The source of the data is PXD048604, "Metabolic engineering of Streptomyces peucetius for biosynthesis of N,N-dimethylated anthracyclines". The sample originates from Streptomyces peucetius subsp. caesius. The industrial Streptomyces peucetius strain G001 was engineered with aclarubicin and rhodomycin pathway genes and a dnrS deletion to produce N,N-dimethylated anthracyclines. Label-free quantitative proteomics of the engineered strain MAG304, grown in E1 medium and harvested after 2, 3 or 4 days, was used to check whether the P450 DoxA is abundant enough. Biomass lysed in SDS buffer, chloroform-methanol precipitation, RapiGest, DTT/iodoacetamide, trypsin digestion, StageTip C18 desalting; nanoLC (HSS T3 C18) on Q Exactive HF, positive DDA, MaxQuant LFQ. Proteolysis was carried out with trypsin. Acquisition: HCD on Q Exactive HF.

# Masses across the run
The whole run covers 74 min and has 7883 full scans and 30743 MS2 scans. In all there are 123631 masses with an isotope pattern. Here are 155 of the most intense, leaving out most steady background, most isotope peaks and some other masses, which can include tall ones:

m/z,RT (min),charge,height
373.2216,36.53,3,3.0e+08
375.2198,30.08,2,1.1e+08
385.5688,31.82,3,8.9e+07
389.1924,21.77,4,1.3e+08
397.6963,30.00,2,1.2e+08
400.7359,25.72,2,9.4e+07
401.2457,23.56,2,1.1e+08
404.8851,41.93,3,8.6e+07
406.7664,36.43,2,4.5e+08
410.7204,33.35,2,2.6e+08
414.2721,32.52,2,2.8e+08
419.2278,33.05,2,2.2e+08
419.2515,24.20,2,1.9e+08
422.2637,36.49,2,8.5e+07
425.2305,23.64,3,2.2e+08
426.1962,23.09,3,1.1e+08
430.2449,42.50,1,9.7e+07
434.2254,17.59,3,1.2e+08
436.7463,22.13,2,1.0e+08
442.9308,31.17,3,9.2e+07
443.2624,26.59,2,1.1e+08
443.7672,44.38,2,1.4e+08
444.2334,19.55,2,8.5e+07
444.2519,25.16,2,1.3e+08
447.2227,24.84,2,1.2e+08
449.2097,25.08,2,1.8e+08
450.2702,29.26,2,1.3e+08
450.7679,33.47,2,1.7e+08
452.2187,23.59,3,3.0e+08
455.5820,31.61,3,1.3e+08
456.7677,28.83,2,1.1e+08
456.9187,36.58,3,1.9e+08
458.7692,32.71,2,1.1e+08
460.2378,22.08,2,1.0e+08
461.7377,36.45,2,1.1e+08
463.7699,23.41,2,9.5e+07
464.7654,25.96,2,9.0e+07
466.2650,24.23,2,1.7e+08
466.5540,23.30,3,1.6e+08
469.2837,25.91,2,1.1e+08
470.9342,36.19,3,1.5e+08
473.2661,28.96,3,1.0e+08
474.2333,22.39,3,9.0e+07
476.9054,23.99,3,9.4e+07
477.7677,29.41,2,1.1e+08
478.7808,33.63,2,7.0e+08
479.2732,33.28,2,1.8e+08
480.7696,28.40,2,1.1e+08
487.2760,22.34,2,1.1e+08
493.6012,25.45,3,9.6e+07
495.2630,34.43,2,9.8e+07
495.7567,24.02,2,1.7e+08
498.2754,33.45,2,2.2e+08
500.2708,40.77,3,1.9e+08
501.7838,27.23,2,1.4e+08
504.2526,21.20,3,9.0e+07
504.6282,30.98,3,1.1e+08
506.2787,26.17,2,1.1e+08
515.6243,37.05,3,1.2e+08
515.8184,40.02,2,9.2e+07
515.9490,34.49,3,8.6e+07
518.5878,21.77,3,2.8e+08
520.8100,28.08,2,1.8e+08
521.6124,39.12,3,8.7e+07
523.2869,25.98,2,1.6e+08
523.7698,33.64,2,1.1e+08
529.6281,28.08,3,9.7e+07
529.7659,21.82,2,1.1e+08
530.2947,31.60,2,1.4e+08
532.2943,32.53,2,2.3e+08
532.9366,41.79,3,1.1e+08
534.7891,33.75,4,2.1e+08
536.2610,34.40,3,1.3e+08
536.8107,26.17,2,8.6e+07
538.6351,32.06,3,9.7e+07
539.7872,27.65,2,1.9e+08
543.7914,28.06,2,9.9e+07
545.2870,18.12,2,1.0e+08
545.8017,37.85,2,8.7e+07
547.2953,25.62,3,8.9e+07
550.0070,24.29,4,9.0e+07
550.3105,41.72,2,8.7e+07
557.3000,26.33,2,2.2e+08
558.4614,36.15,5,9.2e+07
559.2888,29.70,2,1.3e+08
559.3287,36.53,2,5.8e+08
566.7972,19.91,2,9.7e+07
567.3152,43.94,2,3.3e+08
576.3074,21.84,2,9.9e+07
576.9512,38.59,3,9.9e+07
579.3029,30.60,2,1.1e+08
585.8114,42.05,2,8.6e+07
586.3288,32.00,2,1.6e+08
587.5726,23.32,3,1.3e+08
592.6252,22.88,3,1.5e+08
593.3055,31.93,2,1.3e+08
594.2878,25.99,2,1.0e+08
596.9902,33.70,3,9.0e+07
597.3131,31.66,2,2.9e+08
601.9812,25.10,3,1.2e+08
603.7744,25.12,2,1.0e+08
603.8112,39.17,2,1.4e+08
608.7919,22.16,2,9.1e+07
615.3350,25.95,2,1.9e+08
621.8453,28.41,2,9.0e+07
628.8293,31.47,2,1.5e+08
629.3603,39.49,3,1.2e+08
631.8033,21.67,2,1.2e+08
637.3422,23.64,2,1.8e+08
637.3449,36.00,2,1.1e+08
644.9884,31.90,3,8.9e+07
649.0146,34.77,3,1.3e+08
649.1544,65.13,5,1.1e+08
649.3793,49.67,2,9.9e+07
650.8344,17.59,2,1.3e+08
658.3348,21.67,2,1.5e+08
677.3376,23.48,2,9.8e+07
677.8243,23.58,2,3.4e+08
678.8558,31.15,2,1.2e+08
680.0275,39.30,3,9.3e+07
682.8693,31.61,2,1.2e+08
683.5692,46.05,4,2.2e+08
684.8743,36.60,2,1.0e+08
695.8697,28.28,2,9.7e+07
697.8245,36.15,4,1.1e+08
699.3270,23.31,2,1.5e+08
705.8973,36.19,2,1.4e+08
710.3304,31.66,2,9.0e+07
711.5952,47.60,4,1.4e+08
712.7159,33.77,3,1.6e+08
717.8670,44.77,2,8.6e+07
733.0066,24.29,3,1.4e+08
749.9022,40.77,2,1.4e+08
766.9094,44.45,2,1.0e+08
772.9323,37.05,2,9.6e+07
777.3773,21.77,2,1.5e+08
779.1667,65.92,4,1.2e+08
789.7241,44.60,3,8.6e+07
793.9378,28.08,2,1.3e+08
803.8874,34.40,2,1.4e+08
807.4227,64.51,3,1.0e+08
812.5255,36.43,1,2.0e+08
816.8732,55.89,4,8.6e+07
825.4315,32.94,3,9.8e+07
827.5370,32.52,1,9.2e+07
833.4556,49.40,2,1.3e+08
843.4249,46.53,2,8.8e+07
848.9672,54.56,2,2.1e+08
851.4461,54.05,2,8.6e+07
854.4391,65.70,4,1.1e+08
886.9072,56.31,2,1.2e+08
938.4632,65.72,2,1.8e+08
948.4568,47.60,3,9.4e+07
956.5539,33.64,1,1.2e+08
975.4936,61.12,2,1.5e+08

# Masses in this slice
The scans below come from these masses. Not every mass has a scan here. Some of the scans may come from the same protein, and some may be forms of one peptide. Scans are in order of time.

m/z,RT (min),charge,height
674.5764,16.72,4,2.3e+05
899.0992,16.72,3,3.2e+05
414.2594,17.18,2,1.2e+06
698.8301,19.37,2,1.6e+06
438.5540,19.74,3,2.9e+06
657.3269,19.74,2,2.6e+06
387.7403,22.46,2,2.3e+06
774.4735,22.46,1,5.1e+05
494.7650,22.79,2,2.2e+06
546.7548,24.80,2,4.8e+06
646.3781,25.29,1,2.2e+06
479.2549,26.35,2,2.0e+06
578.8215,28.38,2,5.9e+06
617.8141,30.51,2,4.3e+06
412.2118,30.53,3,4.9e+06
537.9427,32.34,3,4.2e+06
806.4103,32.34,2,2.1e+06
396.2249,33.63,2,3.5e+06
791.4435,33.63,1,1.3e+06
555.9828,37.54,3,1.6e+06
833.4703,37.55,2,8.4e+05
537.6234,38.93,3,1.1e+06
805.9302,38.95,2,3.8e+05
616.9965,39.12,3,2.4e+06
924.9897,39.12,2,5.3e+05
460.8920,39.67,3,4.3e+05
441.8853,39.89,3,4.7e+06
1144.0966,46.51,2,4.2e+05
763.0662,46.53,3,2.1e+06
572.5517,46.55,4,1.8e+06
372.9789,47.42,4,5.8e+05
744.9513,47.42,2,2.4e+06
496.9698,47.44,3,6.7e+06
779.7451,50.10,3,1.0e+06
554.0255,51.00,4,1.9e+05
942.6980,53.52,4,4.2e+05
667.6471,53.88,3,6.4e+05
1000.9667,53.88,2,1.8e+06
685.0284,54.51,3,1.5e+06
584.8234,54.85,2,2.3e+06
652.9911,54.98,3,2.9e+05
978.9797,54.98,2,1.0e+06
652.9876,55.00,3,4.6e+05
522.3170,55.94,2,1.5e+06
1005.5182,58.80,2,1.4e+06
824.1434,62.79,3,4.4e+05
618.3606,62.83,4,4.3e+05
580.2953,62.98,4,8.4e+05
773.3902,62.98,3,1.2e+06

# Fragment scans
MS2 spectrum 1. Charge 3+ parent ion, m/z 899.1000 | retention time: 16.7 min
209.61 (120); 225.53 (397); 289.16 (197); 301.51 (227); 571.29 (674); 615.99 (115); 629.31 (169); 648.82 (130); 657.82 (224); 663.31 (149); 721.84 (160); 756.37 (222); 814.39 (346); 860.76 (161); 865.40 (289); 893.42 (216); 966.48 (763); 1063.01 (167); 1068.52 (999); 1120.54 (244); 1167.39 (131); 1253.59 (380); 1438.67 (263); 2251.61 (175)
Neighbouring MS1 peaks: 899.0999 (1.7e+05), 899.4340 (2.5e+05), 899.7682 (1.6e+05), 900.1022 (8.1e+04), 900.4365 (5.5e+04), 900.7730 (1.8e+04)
Leading candidate: DGAGRPVQGQPGHGQGQPSQGQPGQGGR
Conf.: 90%
Fragment matches:
  1068.52 y11
  966.48 b10
  571.29 y6
  1253.59 y13
  814.39 b17(2+)
  865.40 y18(2+)
  1438.67 y15
  1120.54 b12
  657.82 b14(2+)
  756.37 y8
  893.42 parent-17(3+)
  289.16 y3
  629.31 b13(2+)
  1063.01 b22(2+)
  860.76 y27(3+)
  721.84 b15(2+)
  648.82 b14-18(2+)

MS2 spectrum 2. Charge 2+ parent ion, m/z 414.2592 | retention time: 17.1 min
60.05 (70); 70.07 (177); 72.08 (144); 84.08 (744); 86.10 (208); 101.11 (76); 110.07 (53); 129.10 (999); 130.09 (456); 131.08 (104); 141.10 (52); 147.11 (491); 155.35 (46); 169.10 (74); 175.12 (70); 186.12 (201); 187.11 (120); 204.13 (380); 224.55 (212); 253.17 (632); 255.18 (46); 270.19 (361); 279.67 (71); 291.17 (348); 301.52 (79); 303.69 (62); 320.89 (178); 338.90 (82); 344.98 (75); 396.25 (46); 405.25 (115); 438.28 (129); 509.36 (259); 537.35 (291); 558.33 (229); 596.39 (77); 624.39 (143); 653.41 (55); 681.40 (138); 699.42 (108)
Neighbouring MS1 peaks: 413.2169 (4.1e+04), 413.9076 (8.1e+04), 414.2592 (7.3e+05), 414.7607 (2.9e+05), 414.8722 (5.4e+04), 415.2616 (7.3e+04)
Leading candidate: LRPAVSGK
Conf.: 99%
Fragment matches:
  129.10 y1-18
  84.08 immonium K-17
  253.17 b2-17
  147.11 y1
  130.09 y1-17
  204.13 y2
  270.19 b2
  291.17 y3
  537.35 b5
  509.36 a5
  558.33 y6
  86.10 immonium L/I
  186.12 y2-18
  70.07 immonium P
  72.08 immonium V
  624.39 b6
  681.40 b7
  438.28 b4
  187.11 y2-17
  405.25 parent-18(2+)
  596.39 a6
  101.11 immonium K
  169.10 internal PA
  279.67 y6(2+)
  60.05 immonium S
  303.69 b6-18(2+)
  653.41 a7
  141.10 internal PA-28

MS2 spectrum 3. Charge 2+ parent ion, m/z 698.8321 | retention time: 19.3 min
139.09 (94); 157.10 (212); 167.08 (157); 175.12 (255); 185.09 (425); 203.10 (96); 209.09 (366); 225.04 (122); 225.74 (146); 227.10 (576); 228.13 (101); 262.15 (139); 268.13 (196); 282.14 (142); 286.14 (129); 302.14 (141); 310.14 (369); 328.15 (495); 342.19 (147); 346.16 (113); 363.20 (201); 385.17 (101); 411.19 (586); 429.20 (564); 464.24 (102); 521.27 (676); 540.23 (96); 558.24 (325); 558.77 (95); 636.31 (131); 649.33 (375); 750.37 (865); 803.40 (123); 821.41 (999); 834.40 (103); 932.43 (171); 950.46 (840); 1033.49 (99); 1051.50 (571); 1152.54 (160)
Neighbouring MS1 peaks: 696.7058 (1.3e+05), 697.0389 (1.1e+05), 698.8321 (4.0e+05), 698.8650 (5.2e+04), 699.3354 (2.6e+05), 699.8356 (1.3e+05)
Leading candidate: (+42.01)-TTTTEATQGTTSR
Conf.: 99%
Fragment matches:
  821.41 y8
  750.37 y7
  950.46 y9
  521.27 y5
  227.10 b2-18
  1051.50 y10
  429.20 b4-18
  328.15 b3-18
  185.09 internal TT-18
  649.33 y6
  558.24 b5-18
  175.12 y1
  363.20 y3
  1152.54 y11
  302.14 internal TEA
  262.15 y2
  803.40 y8-18
  346.16 b3
  464.24 y4
  1033.49 y10-18
  203.10 internal TT

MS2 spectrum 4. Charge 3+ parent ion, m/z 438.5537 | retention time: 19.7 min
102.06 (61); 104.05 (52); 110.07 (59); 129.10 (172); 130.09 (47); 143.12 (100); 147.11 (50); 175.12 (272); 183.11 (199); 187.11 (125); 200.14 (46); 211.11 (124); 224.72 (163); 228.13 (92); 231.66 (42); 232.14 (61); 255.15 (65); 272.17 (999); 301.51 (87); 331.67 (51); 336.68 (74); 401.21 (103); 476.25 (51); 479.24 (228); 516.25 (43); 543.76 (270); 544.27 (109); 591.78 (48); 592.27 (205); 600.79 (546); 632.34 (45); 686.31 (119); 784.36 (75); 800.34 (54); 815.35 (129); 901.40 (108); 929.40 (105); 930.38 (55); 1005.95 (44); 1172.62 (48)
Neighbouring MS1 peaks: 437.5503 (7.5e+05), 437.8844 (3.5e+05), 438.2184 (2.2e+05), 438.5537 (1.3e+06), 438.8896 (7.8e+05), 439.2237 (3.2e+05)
Leading candidate: LNEGVERDEPR
Conf.: 99%
Fragment matches:
  272.17 y2
  600.79 y10(2+)
  175.12 y1
  543.76 y9(2+)
  479.24 y8(2+)
  592.27 y10-17(2+)
  211.11 b2-17
  401.21 y3
  228.13 b2
  784.36 y6-17
  336.68 y5(2+)
  255.15 y2-17
  102.06 immonium E
  591.78 y10-18(2+)
  200.14 a2
  516.25 y4

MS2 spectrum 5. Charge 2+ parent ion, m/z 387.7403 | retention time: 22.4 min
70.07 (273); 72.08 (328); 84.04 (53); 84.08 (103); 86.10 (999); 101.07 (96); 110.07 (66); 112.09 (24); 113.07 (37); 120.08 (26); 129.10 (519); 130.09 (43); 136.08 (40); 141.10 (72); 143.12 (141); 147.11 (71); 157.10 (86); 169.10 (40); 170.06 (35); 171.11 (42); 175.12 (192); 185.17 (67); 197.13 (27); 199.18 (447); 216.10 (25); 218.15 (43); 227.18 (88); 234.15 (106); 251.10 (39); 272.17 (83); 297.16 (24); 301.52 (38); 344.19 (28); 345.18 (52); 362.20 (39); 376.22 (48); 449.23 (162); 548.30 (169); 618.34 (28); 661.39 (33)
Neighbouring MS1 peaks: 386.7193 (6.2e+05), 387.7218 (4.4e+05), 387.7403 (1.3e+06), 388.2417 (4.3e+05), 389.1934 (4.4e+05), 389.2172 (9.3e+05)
Leading candidate: LLVSQSK
Conf.: 99%
Fragment matches:
  86.10 immonium L/I
  129.10 y1-18
  199.18 a2
  72.08 immonium V
  548.30 y5
  449.23 y4
  234.15 y2
  84.08 immonium K-17
  101.07 immonium Q
  227.18 b2
  147.11 y1
  84.04 immonium Q-17
  345.18 y3-17
  130.09 y1-17
  362.20 y3
  661.39 y6
  344.19 y3-18
  216.10 internal SQ

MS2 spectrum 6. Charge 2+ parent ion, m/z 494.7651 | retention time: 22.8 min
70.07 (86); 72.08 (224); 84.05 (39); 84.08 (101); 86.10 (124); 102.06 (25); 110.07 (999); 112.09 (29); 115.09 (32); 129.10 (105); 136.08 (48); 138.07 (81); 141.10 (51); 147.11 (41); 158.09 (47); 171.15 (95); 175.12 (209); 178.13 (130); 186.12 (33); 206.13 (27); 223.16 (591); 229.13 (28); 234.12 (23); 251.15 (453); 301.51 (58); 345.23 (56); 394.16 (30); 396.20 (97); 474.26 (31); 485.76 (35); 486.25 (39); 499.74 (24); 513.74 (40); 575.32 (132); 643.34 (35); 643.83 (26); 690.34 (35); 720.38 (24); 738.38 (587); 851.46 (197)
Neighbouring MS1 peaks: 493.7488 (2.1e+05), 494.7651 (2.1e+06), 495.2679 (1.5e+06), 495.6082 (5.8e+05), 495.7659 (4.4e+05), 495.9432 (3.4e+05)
Leading candidate: HLYTEVAR
Conf.: 99%
Fragment matches:
  110.07 immonium H
  223.16 a2
  738.38 y6
  251.15 b2
  72.08 immonium V
  175.12 y1
  851.46 y7
  575.32 y5
  86.10 immonium L/I
  396.20 b3-18
  345.23 y3
  136.08 immonium Y
  158.09 y1-17
  84.05 immonium E-18
  486.25 parent-17(2+)
  485.76 parent-18(2+)
  474.26 y4
  394.16 internal YTE
  112.09 immonium R-17
  229.13 y2-17
  102.06 immonium E

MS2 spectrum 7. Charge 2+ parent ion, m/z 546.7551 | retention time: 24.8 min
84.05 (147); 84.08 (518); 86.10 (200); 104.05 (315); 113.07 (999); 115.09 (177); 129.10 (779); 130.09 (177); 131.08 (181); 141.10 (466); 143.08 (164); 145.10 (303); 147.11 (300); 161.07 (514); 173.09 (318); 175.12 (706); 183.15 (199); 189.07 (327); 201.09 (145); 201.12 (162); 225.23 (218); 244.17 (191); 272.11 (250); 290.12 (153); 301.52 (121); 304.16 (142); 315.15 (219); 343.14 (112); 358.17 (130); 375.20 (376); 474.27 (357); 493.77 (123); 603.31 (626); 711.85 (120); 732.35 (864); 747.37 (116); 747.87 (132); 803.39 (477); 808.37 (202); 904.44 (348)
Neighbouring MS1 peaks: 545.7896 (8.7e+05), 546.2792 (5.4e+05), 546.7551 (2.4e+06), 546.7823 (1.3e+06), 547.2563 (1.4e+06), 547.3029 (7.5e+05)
Leading candidate: GMTAEEVAER
Conf.: 99%
Fragment matches:
  732.35 y6
  175.12 y1
  603.31 y5
  161.07 a2
  803.39 y7
  375.20 y3
  474.27 y4
  904.44 y8
  189.07 b2
  173.09 internal TA
  104.05 immonium M
  145.10 internal TA-28
  272.11 b3-18
  290.12 b3
  84.05 immonium E-18
  201.09 internal AE
  304.16 y2
  358.17 y3-17
  343.14 b4-18

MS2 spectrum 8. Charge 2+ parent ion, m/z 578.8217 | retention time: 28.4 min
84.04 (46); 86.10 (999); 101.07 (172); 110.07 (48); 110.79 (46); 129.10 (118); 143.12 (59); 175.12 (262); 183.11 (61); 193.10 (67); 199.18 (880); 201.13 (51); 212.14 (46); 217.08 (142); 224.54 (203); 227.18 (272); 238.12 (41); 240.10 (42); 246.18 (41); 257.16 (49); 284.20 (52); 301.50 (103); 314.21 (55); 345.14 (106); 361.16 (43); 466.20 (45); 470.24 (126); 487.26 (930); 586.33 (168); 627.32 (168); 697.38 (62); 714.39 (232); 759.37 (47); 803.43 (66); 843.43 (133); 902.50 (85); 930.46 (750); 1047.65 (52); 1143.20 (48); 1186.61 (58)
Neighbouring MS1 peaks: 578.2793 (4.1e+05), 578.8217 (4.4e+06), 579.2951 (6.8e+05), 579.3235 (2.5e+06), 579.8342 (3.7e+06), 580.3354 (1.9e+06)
Leading candidate: LISEQVPSGAR
Conf.: 99%
Fragment matches:
  86.10 immonium L/I
  487.26 y5
  199.18 a2
  930.46 y9
  227.18 b2
  175.12 y1
  714.39 y7
  101.07 immonium Q
  586.33 y6
  217.08 internal SE
  843.43 y8
  470.24 y5-17
  345.14 internal SEQ
  314.21 b3
  84.04 immonium E-18

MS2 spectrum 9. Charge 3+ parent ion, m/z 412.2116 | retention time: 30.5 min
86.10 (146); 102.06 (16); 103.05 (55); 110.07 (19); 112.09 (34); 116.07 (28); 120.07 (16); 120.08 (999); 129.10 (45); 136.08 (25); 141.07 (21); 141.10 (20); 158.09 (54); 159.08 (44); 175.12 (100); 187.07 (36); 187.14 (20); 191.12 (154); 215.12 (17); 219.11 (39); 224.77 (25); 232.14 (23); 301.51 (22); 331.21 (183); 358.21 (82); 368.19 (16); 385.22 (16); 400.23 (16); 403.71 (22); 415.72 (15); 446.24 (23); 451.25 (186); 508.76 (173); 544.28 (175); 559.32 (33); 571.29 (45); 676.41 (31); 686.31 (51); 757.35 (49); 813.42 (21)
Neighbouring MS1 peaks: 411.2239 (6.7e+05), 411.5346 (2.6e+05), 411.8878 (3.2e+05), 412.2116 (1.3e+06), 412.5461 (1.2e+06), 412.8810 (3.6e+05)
Leading candidate: FADADRLDVGR
Conf.: 99%
Fragment matches:
  120.08 immonium F
  451.25 y8(2+)
  331.21 y3
  544.28 y10(2+)
  508.76 y9(2+)
  191.12 a2
  86.10 immonium L/I
  175.12 y1
  358.21 y6(2+)
  158.09 y1-17
  159.08 internal AD-28
  219.11 b2
  187.07 internal AD
  112.09 immonium R-17
  559.32 y5
  446.24 y4
  232.14 y2
  813.42 y7-17
  215.12 y2-17
  385.22 internal DRL

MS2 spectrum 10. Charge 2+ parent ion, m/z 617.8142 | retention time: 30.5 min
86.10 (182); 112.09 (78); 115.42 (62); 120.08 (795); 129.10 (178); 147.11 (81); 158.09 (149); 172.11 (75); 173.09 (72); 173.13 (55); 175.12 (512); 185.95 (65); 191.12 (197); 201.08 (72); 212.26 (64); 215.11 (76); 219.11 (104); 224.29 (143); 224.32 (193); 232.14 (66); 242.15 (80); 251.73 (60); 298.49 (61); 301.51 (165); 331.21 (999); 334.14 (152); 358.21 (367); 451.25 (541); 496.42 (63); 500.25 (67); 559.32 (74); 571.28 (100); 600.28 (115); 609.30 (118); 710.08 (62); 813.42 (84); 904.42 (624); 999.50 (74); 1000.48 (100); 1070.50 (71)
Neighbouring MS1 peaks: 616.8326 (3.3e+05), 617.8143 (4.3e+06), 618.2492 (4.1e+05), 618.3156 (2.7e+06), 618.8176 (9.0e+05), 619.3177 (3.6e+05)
Same neutral mass as scan 9, at another charge and at about the same time. Recurring here: scan 9's b2, y1, y2, y3, y5, y6(2+) and y8(2+).
Leading candidate: FADADRLDVGR
Conf.: 99%
Fragment matches:
  331.21 y3
  120.08 immonium F
  904.42 b8
  451.25 y8(2+)
  175.12 y1
  358.21 y6(2+)
  191.12 a2
  86.10 immonium L/I
  334.14 b3
  158.09 y1-17
  609.30 parent-17(2+)
  219.11 b2
  813.42 y7-17
  112.09 immonium R-17
  215.11 y2-17
  559.32 y5
  500.25 y9-17(2+)
  232.14 y2

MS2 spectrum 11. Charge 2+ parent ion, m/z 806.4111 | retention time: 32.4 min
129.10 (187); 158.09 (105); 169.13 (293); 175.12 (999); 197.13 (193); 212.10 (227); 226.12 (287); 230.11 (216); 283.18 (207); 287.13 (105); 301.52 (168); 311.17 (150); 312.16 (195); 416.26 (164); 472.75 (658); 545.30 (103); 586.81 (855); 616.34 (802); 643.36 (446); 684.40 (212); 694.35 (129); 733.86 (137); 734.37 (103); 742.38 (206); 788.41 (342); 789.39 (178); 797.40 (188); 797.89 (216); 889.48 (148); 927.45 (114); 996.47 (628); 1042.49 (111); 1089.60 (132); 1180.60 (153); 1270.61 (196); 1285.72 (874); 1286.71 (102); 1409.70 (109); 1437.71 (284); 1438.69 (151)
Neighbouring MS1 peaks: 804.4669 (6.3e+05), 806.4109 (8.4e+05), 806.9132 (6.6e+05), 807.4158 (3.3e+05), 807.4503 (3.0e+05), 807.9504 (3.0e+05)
Leading candidate: GAPVDLDRGDLAQER
Conf.: 99%
Fragment matches:
  175.12 y1
  586.81 y10(2+)
  616.34 y5
  472.75 y8(2+)
  996.47 b10
  169.13 internal PV-28
  226.12 b3
  1437.71 b14
  797.89 parent-17(2+)
  742.38 y13(2+)
  1270.61 y11-17
  312.16 internal PVD
  197.13 internal PV
  797.40 parent-18(2+)
  1180.60 b12
  733.86 y13-17(2+)
  1042.49 y9-17
  1409.70 a14
  287.13 y2-17
  158.09 y1-17

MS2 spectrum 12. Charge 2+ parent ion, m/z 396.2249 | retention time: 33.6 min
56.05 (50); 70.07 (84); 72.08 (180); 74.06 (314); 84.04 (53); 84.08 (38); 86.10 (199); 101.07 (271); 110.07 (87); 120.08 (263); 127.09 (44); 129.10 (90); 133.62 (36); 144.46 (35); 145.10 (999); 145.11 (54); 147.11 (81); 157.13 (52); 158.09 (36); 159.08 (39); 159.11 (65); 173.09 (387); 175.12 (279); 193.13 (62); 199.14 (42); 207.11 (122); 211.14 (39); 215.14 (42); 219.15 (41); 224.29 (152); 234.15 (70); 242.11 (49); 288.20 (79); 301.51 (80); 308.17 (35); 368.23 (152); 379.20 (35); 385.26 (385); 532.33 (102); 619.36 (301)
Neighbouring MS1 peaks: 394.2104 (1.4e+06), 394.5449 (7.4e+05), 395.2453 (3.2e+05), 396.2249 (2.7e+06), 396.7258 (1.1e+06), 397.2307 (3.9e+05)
Leading candidate: TASFPLR
Conf.: 99%
Fragment matches:
  145.10 a2
  173.09 b2
  385.26 y3
  74.06 a1
  619.36 y5
  175.12 y1
  120.08 immonium F
  86.10 immonium L/I
  368.23 y3-17
  532.33 y4
  70.07 immonium P
  288.20 y2
  242.11 b3-18
  211.14 internal PL
  159.08 internal AS
  158.09 y1-17

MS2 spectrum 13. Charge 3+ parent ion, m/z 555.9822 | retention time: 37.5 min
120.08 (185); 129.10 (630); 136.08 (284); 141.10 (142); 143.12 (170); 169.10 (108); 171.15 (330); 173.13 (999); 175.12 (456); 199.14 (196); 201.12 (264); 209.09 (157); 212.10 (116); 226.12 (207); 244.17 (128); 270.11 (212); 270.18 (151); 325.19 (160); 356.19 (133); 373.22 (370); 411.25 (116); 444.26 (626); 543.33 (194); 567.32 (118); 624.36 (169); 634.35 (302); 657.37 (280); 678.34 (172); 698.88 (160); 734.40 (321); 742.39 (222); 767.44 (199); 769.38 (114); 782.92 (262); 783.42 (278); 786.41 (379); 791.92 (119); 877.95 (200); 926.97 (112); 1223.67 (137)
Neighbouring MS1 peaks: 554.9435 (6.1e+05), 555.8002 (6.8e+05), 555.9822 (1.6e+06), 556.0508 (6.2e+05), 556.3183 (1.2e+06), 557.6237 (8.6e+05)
Leading candidate: TVNKPNLLENVAPTR
Conf.: 99%
Fragment matches:
  173.13 a2
  444.26 y4
  175.12 y1
  786.41 y7
  373.22 y3
  657.37 y6
  201.12 b2
  767.44 b7
  543.33 y5
  325.19 internal PNL
  141.10 internal AP-28
  1223.67 y11
  356.19 y3-17
  212.10 internal PN
  769.38 y7-17
  169.10 internal AP

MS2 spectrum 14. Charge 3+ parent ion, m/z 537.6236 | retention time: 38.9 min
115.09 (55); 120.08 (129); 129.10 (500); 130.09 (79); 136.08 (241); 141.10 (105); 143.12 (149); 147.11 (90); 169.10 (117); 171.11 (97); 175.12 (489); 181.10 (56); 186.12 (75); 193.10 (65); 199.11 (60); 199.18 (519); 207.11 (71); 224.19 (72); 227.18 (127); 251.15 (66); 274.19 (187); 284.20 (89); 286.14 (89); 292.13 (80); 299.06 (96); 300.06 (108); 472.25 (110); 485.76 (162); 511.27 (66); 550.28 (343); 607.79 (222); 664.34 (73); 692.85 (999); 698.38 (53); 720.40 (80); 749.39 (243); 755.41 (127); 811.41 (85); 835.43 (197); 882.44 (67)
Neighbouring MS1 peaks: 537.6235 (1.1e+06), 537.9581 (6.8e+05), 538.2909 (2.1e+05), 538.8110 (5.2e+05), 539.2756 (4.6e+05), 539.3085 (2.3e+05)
Leading candidate: LLGLDEAAAERPAER
Conf.: 99%
Fragment matches:
  692.85 y13(2+)
  199.18 a2
  175.12 y1
  550.28 y10(2+)
  749.39 y14(2+)
  607.79 y11(2+)
  485.76 y9(2+)
  143.12 internal LG-28
  227.18 b2
  169.10 internal PA
  472.25 y4
  141.10 internal PA-28
  171.11 internal LG
  284.20 b3
  286.14 internal GLD
  811.41 y7-17
  664.34 y12(2+)
  882.44 y8-17

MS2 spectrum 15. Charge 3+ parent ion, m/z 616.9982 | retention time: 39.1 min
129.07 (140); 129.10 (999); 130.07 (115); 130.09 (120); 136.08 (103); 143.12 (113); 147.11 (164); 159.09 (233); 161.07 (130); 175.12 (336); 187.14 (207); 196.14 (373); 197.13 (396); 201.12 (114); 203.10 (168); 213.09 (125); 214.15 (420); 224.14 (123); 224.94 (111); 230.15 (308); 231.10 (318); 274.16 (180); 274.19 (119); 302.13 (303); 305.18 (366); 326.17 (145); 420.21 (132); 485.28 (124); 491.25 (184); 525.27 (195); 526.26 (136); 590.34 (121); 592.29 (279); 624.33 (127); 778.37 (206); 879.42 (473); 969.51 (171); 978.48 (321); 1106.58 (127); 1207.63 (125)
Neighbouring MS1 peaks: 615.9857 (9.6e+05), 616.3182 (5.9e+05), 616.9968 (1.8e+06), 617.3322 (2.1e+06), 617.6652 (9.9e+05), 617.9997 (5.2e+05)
Leading candidate: QITEAVTKVTWTADGTK
Conf.: 99%
Fragment matches:
  129.10 y1-18
  879.42 y8
  214.15 a2
  305.18 y3
  978.48 y9
  231.10 internal TE
  230.15 y2-18
  302.13 internal TEA
  592.29 y6
  159.09 immonium W
  778.37 y7
  525.27 b5-18
  491.25 y5
  203.10 internal TE-28
  147.11 y1
  326.17 b3-17
  420.21 y4
  624.33 b6-18
  1106.58 y10
  213.09 internal TE-18
  1207.63 y11
  224.14 b2-18
  130.09 y1-17
  201.12 internal VT

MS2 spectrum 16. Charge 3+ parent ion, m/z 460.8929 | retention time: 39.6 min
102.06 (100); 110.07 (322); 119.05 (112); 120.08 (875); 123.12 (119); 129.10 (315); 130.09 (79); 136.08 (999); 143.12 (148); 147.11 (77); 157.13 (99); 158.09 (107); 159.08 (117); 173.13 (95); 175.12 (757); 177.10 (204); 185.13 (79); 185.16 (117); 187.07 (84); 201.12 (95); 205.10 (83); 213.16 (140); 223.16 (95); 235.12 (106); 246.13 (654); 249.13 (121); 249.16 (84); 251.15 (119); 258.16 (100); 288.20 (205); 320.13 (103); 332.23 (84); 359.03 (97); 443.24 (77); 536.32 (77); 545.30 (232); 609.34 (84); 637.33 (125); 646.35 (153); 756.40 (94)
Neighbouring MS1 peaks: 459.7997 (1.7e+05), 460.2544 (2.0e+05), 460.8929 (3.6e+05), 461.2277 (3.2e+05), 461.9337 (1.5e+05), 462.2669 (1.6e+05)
Leading candidate: YGFDAAFNYK(+57.02)K
Conf.: 40%
Fragment matches:
  136.08 immonium Y
  120.08 immonium F
  129.10 y1-18
  320.13 internal GFD
  756.40 y5
  609.34 y4
  332.23 y2
  130.09 y1-17
  147.11 y1

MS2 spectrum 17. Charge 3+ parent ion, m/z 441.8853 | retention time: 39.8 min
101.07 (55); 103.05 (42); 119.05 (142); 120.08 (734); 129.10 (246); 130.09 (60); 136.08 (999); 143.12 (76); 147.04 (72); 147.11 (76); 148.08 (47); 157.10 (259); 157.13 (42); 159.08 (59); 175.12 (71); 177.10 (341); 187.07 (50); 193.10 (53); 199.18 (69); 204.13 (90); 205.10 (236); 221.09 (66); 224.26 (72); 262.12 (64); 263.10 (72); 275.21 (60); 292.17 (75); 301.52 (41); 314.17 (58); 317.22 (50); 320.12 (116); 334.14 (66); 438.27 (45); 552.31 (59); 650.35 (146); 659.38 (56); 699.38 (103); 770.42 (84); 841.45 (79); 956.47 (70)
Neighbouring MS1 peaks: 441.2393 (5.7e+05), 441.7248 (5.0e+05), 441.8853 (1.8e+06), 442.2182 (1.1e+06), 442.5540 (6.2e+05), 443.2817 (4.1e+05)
Leading candidate: YGFDAAFNYKK
Conf.: 99%
Fragment matches:
  136.08 immonium Y
  120.08 immonium F
  129.10 y1-18
  320.12 internal GFD
  699.38 y5
  770.42 y6
  841.45 y7
  147.11 y1
  292.17 internal YK
  263.10 internal FD
  956.47 y8
  334.14 internal FDA
  221.09 b2
  262.12 internal FN
  130.09 y1-17
  275.21 y2
  552.31 y4
  159.08 internal DA-28
  193.10 a2
  187.07 internal DA
  438.27 y3

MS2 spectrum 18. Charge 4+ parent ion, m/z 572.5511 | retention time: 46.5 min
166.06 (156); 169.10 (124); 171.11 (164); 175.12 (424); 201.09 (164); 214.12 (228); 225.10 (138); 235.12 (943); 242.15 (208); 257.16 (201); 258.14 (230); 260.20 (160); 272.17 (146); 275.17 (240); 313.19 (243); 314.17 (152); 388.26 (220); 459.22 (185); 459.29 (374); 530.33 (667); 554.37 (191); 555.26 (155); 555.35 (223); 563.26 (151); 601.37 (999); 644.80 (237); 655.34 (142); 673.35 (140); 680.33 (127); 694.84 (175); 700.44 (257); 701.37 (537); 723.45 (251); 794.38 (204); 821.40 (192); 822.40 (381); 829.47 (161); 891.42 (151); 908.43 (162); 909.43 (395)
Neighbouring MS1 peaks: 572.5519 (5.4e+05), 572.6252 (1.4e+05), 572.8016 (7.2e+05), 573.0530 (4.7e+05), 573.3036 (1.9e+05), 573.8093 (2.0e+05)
Leading candidate: SDKGALTDADKADVAEVAAALQK
Conf.: 90%
Fragment matches:
  601.37 y6
  530.33 y5
  459.29 y4
  700.44 y7
  313.19 internal ALQ
  275.17 y2
  644.80 b13(2+)
  258.14 y2-17
  214.12 internal AAA
  388.26 y3
  242.15 internal GAL
  794.38 b16(2+)
  257.16 y2-18
  459.22 b5
  829.47 y8
  655.34 b7-18
  673.35 b7

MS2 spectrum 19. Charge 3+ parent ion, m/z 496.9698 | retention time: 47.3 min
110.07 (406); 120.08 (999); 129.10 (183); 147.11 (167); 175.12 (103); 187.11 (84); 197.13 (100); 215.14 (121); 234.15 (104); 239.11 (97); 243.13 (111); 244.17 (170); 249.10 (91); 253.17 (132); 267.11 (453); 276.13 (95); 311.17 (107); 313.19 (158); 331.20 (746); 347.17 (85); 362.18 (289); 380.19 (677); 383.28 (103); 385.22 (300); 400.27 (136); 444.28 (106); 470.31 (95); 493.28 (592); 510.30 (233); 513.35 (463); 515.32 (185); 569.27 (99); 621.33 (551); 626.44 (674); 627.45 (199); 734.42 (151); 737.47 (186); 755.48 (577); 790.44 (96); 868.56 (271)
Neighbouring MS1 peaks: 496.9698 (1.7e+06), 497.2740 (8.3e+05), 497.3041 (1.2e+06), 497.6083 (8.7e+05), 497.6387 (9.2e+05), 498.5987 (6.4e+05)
Leading candidate: HEILQLELLRPK
Conf.: 99%
Fragment matches:
  380.19 b3
  626.44 y5
  493.28 b4
  755.48 y6
  621.33 b5
  513.35 y4
  267.11 b2
  110.07 immonium H
  362.18 b3-18
  868.56 y7
  737.47 y6-18
  129.10 y1-18
  244.17 y2
  147.11 y1
  734.42 b6
  400.27 y3
  215.14 internal EI-28
  243.13 internal EI
  311.17 b5(2+)
  383.28 internal LLR
  239.11 a2
  249.10 b2-18
Probable co-eluting peptide: QSQTAALFQALPSK (3+), giving y2 234.15, y3 331.20, y4 444.28, y5 515.32, y7 790.44

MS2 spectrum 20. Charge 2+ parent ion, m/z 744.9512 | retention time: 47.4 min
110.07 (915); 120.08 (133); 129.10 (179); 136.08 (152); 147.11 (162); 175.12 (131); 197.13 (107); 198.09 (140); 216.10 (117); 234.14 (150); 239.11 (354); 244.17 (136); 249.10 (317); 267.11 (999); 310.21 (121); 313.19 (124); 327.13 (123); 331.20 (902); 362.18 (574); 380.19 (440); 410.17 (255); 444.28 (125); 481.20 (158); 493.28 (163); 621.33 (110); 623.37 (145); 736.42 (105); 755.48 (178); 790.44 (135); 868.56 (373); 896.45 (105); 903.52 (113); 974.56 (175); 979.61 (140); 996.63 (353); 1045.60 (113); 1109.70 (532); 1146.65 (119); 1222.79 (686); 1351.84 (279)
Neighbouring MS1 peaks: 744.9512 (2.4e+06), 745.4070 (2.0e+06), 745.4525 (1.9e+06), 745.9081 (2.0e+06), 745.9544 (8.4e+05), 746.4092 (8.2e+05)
The same neutral mass as scan 19, in a different charge state and at about the same time. Shared peaks include that scan's b2, b3, b4, b5, y1, y2, y6 and y7.
Leading candidate: HEILQLELLRPK
Conf.: 99%
Fragment matches:
  267.11 b2
  110.07 immonium H
  1222.79 y10
  362.18 b3-18
  1109.70 y9
  380.19 b3
  868.56 y7
  239.11 a2
  996.63 y8
  249.10 b2-18
  1351.84 y11
  129.10 y1-18
  755.48 y6
  493.28 b4
  147.11 y1
  623.37 b10(2+)
  979.61 y8-17
  244.17 y2
  621.33 b5
Probable co-eluting peptide: QSQTAALFQALPSK (2+), giving b2 216.10, y2 234.14, y3 331.20, y4 444.28, y9 974.56, y10 1045.60

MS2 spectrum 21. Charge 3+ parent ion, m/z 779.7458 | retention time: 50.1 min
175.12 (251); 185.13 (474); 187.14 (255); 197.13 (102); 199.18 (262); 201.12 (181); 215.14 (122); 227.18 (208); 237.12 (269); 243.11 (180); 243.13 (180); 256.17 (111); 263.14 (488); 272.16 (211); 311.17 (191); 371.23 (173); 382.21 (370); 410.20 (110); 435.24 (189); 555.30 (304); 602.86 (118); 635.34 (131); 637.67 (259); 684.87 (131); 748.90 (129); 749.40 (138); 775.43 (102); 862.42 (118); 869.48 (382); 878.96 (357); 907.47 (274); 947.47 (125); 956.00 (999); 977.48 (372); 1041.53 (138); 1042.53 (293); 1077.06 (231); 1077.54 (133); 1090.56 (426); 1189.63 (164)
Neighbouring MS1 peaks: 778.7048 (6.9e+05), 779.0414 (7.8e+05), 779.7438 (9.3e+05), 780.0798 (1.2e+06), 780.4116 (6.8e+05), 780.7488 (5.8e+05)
Leading candidate: ALAGNPGPYQVITADGTRPPWR
Conf.: 99%
Fragment matches:
  956.00 y17(2+)
  185.13 b2
  869.48 y7
  878.96 y15(2+)
  555.30 y4
  907.47 y16(2+)
  187.14 internal IT-28
  175.12 y1
  1077.06 y20(2+)
  435.24 y7(2+)
  243.11 internal AGN
  749.40 y13(2+) M+1
  1041.53 y19(2+)
  635.34 y11(2+)
  684.87 y12(2+)
  748.90 y13(2+)
  947.47 y17-17(2+)
  215.14 internal IT
  256.17 b3
  410.20 b5-17
  197.13 internal IT-18

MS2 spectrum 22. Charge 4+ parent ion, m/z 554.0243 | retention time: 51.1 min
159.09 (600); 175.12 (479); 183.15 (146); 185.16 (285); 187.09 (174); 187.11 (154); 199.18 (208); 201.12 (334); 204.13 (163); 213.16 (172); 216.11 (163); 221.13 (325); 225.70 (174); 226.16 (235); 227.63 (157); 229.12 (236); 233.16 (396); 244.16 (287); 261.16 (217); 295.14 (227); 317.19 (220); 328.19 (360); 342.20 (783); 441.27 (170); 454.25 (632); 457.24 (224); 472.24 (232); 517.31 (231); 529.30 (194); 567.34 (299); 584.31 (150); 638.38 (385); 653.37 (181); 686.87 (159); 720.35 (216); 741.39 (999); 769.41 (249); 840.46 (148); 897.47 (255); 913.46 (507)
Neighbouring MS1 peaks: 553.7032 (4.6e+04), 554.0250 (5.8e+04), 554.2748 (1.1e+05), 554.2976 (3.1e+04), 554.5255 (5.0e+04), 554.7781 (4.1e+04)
Leading candidate: AGDRLLDVGC(+57.02)GWGSMAIHAAR
Conf.: 99%
Fragment matches:
  741.39 b7
  342.20 internal LLD
  454.25 y4
  159.09 immonium W
  913.46 y9
  175.12 y1
  638.38 y6
  328.19 internal LDV
  201.12 internal LD-28
  567.34 y5
  897.47 b9
  769.41 y7
  229.12 internal LD
  457.24 y9(2+)
  317.19 y3
  441.27 internal LLDV
  227.63 y4(2+)
  840.46 b8

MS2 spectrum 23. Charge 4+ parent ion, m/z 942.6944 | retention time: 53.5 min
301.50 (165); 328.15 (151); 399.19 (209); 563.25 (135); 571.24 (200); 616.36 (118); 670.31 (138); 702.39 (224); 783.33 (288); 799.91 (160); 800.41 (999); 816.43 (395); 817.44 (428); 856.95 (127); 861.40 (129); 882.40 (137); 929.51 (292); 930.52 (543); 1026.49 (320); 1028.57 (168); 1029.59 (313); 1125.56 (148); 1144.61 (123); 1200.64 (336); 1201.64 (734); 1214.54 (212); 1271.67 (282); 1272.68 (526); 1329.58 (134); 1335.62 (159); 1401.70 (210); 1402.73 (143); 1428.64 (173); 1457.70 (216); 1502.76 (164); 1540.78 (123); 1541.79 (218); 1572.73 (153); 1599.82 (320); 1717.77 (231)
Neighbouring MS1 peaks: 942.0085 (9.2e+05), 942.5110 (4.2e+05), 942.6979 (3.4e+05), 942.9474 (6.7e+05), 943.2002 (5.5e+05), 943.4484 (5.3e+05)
Leading candidate: VDLNNNADFTDDTLMKPYKN(+0.98)GFQVGYFGKDDPK
Conf.: 60%
Fragment matches:
  1026.49 y9
  1457.70 y13
  1572.73 y14
  1125.56 y10
  670.31 b6

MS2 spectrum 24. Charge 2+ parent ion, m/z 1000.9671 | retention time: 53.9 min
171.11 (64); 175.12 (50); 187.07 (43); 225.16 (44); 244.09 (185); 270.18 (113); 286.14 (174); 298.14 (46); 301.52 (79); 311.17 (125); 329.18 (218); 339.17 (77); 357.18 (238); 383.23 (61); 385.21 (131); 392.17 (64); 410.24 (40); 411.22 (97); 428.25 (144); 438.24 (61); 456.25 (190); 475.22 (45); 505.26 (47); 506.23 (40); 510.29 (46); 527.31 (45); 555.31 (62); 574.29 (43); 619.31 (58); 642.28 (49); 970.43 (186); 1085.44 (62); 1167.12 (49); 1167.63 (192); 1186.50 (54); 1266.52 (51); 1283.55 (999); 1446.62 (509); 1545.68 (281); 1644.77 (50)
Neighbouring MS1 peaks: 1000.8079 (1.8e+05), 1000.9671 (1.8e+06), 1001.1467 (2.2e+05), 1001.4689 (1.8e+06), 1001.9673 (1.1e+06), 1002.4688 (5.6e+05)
Leading candidate: ADGLVVYPTDSC(+57.02)FALGC(+57.02)R
Conf.: 99%
Fragment matches:
  1283.55 y11
  1446.62 y12
  1545.68 y13
  357.18 b4
  329.18 a4
  456.25 b5
  970.43 y8
  244.09 b3
  286.14 internal DGL
  428.25 a5
  385.21 internal DGLV
  270.18 internal GLV
  339.17 b4-18
  171.11 internal GL
  392.17 y3
  555.31 b6
  1085.44 y9
  438.24 b5-18
  1186.50 y10
  1266.52 y11-17
  175.12 y1
  642.28 y11(2+)
  505.26 y4
  187.07 b2

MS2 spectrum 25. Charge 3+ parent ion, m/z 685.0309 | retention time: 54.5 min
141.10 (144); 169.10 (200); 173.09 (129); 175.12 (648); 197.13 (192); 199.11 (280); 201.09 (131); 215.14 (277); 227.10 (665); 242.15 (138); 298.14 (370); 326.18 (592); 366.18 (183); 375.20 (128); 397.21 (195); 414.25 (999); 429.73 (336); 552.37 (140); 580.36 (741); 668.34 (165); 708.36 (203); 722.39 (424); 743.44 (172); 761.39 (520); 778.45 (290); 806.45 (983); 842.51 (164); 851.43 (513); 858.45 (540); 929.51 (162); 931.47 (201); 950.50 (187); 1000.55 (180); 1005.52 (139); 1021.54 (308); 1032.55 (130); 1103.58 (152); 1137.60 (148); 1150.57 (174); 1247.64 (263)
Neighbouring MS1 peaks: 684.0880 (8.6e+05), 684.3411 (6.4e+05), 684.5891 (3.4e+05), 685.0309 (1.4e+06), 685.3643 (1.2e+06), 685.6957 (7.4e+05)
Leading candidate: LRAPAAPEPEAVESFLAER
Conf.: 99%
Fragment matches:
  806.45 b8
  580.36 b6
  175.12 y1
  851.43 y7
  722.39 y6
  298.14 internal APE
  1021.54 y9
  778.45 a8
  1247.64 y11
  931.47 b18-17(2+)
  950.50 y8
  1150.57 y10
  1103.58 b11
  1032.55 b10
  375.20 y3

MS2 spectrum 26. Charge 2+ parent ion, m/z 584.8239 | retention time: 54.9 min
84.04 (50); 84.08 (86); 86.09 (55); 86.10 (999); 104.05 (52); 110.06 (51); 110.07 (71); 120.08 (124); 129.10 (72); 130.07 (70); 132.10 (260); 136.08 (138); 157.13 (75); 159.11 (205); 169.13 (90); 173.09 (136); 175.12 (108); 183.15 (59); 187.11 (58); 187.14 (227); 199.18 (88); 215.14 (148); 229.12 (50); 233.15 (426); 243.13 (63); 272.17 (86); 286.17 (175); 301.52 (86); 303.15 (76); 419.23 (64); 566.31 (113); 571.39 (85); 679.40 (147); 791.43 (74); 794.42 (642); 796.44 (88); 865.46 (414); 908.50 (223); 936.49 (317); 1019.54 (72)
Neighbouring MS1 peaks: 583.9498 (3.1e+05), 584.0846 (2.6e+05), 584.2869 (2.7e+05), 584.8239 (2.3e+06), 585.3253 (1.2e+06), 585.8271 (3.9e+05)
Leading candidate: YRFVIDAATI
Conf.: 99%
Fragment matches:
  86.10 immonium L/I
  794.42 b6
  233.15 y2
  865.46 b7
  936.49 b8
  132.10 y1
  908.50 a8
  286.17 y3-18
  215.14 y2-18
  679.40 b5
  136.08 immonium Y
  173.09 internal AT
  120.08 immonium F
  566.31 b4
  303.15 b2-17
  1019.54 b9-18
  229.12 internal ID

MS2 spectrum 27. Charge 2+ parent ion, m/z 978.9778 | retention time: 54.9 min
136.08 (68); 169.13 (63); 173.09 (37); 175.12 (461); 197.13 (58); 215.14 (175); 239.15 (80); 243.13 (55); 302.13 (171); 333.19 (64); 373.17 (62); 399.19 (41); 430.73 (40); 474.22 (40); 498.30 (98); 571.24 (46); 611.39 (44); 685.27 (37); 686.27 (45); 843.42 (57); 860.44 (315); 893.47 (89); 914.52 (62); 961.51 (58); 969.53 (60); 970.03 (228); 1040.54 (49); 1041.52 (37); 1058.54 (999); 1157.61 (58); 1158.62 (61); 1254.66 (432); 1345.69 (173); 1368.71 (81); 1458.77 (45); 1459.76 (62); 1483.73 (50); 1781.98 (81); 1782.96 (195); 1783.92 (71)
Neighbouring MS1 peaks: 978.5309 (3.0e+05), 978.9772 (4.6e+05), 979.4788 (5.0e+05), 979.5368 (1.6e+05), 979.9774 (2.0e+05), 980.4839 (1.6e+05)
Leading candidate: SDVATDNPVPTPPFWGTR
Conf.: 99%
Fragment matches:
  1058.54 y9
  175.12 y1
  1254.66 y11
  860.44 y7
  302.13 b3
  1368.71 y12
  333.19 y3
  169.13 internal PV-28
  373.17 b4
  1158.62 y10 M+1
  197.13 internal PV
  1157.61 y10
  843.42 y7-17
  1483.73 y13
  1040.54 y9-18
  571.24 b6-18
  686.27 b7-17
  474.22 b5
  173.09 internal AT
  685.27 b7-18
  1041.52 y9-17
Probable co-eluting peptide: EIVRLPGVNLGFAAQTDR (2+), giving b2 243.13, b4 498.30, b5 611.39, y13 1345.69, y14 1458.77

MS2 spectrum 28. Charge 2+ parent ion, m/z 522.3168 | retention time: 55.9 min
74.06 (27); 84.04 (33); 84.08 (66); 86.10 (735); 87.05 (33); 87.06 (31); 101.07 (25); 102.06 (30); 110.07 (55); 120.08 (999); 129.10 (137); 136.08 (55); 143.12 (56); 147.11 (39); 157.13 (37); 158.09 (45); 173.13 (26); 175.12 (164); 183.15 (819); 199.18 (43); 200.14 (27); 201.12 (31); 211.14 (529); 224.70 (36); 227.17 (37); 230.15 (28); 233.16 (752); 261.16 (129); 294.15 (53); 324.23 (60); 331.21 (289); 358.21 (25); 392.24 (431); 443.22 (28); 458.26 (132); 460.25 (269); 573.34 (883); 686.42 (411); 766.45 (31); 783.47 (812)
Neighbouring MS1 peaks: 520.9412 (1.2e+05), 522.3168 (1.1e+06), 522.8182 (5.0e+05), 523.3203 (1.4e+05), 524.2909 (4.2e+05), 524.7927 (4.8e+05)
Leading candidate: FLPLIEGVR
Conf.: 99%
Fragment matches:
  120.08 immonium F
  573.34 y5
  183.15 internal LP-28
  783.47 y7
  233.16 a2
  86.10 immonium L/I
  211.14 internal LP
  392.24 y7(2+)
  686.42 y6
  331.21 y3
  460.25 y4
  175.12 y1
  261.16 b2
  324.23 internal LPL
  158.09 y1-17
  199.18 internal LI-28
  227.17 internal LI
  84.04 immonium E-18
  766.45 y7-17
  102.06 immonium E
  443.22 y4-17
  358.21 b3

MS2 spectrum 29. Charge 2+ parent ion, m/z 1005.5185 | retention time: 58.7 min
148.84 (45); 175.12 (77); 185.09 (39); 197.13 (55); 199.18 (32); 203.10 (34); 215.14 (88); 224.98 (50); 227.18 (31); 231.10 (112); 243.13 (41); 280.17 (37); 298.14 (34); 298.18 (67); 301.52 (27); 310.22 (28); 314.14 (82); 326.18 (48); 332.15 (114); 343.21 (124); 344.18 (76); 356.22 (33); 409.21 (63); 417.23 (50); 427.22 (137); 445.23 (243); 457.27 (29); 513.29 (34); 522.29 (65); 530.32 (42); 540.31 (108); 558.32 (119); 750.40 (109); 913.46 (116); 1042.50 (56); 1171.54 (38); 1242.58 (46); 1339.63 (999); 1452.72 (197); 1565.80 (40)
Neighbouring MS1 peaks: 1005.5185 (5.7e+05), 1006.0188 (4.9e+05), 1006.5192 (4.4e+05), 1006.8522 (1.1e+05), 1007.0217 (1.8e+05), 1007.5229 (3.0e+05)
Leading candidate: ITTEILPAEEYPFYPAR
Conf.: 99%
Fragment matches:
  1339.63 y11
  445.23 b4
  1452.72 y12
  343.21 y3
  558.32 b5
  913.46 y7
  332.15 internal TTE
  231.10 internal TE
  750.40 y6
  540.31 b5-18
  215.14 b2
  314.14 internal TTE-18
  175.12 y1
  344.18 internal TEI
  298.18 b3-18
  1042.50 y8
  197.13 b2-18
  417.23 a4
  1242.58 y10
  530.32 a5
  243.13 internal EI
  1565.80 y13
  185.09 internal TT-18
  1171.54 y9
  298.14 internal PAE
  203.10 internal TT
  356.22 internal EIL
  199.18 internal IL-28
  227.18 internal IL
  457.27 internal TEIL

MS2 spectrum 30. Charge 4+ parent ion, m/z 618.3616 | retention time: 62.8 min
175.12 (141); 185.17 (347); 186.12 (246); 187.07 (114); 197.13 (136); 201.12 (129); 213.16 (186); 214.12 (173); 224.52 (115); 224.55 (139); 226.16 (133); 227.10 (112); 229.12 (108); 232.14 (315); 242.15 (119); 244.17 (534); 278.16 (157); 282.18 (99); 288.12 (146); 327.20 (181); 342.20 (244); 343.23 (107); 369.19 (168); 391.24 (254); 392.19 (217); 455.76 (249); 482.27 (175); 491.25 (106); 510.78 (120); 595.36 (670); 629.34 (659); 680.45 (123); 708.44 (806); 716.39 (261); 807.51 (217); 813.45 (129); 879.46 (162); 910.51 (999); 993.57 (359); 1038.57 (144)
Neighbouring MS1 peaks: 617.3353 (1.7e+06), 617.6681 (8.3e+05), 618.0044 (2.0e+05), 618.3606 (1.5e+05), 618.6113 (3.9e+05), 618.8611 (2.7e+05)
Leading candidate: RPDILIVEGLNVLQPALPGKDGR
Conf.: 99%
Fragment matches:
  910.51 y9
  708.44 b6
  595.36 b5
  629.34 y6
  993.57 b9
  185.17 internal IV-28
  232.14 y2
  455.76 y9(2+)
  186.12 internal GK
  342.20 internal DIL
  807.51 b7
  213.16 internal IV
  327.20 internal LNV
  482.27 b4
  214.12 internal NV
  369.19 b3
  1038.57 y10
  175.12 y1
  813.45 y8
  201.12 internal DI-28
  680.45 a6
  510.78 y10-18(2+)
  242.15 internal LQ
  187.07 internal EG
  229.12 internal DI
  282.18 internal PAL

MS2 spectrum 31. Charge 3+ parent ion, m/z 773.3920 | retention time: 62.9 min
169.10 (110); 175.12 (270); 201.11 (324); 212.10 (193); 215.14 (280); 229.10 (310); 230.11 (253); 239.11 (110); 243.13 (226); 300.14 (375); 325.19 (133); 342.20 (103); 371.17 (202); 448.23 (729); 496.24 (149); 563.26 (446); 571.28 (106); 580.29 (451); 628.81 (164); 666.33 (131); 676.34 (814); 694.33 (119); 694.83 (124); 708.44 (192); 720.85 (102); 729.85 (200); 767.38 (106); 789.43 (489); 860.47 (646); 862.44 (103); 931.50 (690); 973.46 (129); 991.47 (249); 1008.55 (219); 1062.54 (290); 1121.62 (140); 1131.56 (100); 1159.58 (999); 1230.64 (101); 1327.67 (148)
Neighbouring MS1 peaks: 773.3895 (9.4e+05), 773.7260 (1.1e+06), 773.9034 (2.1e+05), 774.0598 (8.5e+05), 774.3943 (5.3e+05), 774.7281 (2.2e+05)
Leading candidate: GATLWHTHSPAPMAAILDAMAR
Conf.: 99%
Fragment matches:
  1159.58 parent(2+)
  676.34 y6
  448.23 y4
  931.50 y9
  860.47 y8
  789.43 y7
  580.29 b11(2+)
  563.26 y5
  300.14 internal APM
  201.11 internal PM-28
  229.10 internal PM
  1062.54 y10
  215.14 internal TL
  175.12 y1
  230.11 b3
  991.47 b9
  371.17 internal APMA
  729.85 b14(2+)
  212.10 b3-18
  628.81 b12(2+)
  496.24 b9(2+)
  1327.67 y13
  325.19 b4-18
  666.33 b6
  973.46 b9-18
  694.83 b13(2+) M+1
  694.33 b13(2+)
  239.11 internal HT
  169.10 internal PA
  571.28 b11-18(2+)
  767.38 b7
  342.20 internal ILD
  720.85 b14-18(2+)
  1230.64 y12

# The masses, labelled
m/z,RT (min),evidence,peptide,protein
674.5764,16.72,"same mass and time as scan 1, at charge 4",DGAGRPVQGQPGHGQGQPSQGQPGQGGR,-
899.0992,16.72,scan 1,DGAGRPVQGQPGHGQGQPSQGQPGQGGR,-
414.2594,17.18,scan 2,LRPAVSGK,-
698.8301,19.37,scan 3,(+42.01)-TTTTEATQGTTSR,-
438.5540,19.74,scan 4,LNEGVERDEPR,-
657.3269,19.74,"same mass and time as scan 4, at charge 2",LNEGVERDEPR,-
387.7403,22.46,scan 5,LLVSQSK,Helix-turn-helix domain-containing protein (A0ABY6I7K5)
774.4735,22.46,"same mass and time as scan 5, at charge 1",LLVSQSK,Helix-turn-helix domain-containing protein (A0ABY6I7K5)
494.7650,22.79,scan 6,HLYTEVAR,-
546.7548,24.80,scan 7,GMTAEEVAER,Helix-turn-helix domain-containing protein (A0ABY6I7K5)
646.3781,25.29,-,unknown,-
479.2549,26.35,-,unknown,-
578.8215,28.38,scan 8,LISEQVPSGAR,-
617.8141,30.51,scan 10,FADADRLDVGR,-
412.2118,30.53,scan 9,FADADRLDVGR,-
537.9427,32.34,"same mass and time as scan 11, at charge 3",GAPVDLDRGDLAQER,ROK family protein (A0ABY6IE00)
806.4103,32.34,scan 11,GAPVDLDRGDLAQER,ROK family protein (A0ABY6IE00)
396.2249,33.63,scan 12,TASFPLR,-
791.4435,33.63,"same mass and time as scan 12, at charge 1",TASFPLR,-
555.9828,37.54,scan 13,TVNKPNLLENVAPTR,coaA
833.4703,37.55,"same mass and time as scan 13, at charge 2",TVNKPNLLENVAPTR,coaA
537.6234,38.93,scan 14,LLGLDEAAAERPAER,-
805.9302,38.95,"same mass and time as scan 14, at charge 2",LLGLDEAAAERPAER,-
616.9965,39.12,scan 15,QITEAVTKVTWTADGTK,-
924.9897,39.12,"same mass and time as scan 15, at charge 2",QITEAVTKVTWTADGTK,-
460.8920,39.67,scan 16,YGFDAAFNYK(+57.02)K (only a guess),-
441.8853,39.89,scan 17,YGFDAAFNYKK,-
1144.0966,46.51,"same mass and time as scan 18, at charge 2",SDKGALTDADKADVAEVAAALQK,-
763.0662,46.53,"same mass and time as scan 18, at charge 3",SDKGALTDADKADVAEVAAALQK,-
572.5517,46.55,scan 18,SDKGALTDADKADVAEVAAALQK,-
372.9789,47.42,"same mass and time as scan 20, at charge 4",HEILQLELLRPK,-
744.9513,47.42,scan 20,HEILQLELLRPK,-
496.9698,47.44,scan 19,HEILQLELLRPK,-
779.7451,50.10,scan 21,ALAGNPGPYQVITADGTRPPWR,-
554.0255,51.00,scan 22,AGDRLLDVGC(+57.02)GWGSMAIHAAR,-
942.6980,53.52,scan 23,VDLNNNADFTDDTLMKPYKN(+0.98)GFQVGYFGKDDPK (uncertain),-
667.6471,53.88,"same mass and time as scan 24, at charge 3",ADGLVVYPTDSC(+57.02)FALGC(+57.02)R,-
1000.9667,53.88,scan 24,ADGLVVYPTDSC(+57.02)FALGC(+57.02)R,-
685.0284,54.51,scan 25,LRAPAAPEPEAVESFLAER,-
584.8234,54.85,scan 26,YRFVIDAATI,-
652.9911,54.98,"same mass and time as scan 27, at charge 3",SDVATDNPVPTPPFWGTR,-
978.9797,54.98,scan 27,SDVATDNPVPTPPFWGTR,-
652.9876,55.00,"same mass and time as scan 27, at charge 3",SDVATDNPVPTPPFWGTR,-
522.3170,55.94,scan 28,FLPLIEGVR,ROK family protein (A0ABY6IE00)
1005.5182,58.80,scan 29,ITTEILPAEEYPFYPAR,-
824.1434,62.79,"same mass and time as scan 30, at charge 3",RPDILIVEGLNVLQPALPGKDGR,coaA
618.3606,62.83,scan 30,RPDILIVEGLNVLQPALPGKDGR,coaA
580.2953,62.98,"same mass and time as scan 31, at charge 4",GATLWHTHSPAPMAAILDAMAR,-
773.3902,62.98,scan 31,GATLWHTHSPAPMAAILDAMAR,-

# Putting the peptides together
- Scans 5 and 7: 2 peptides of Helix-turn-helix domain-containing protein (OGH68_15385, A0ABY6I7K5). These scans cover residues 26-42 of its 289 residues.
- Scans 11 and 28: 2 peptides of ROK family protein (OGH68_23705, A0ABY6IE00). These scans cover residues 15-29 and 214-222 of its 246 residues.
- Scans 13 and 30: 2 peptides of Pantothenate kinase (coaA, A0ABY6IAI3). These scans cover residues 206-228 and 294-308 of its 331 residues.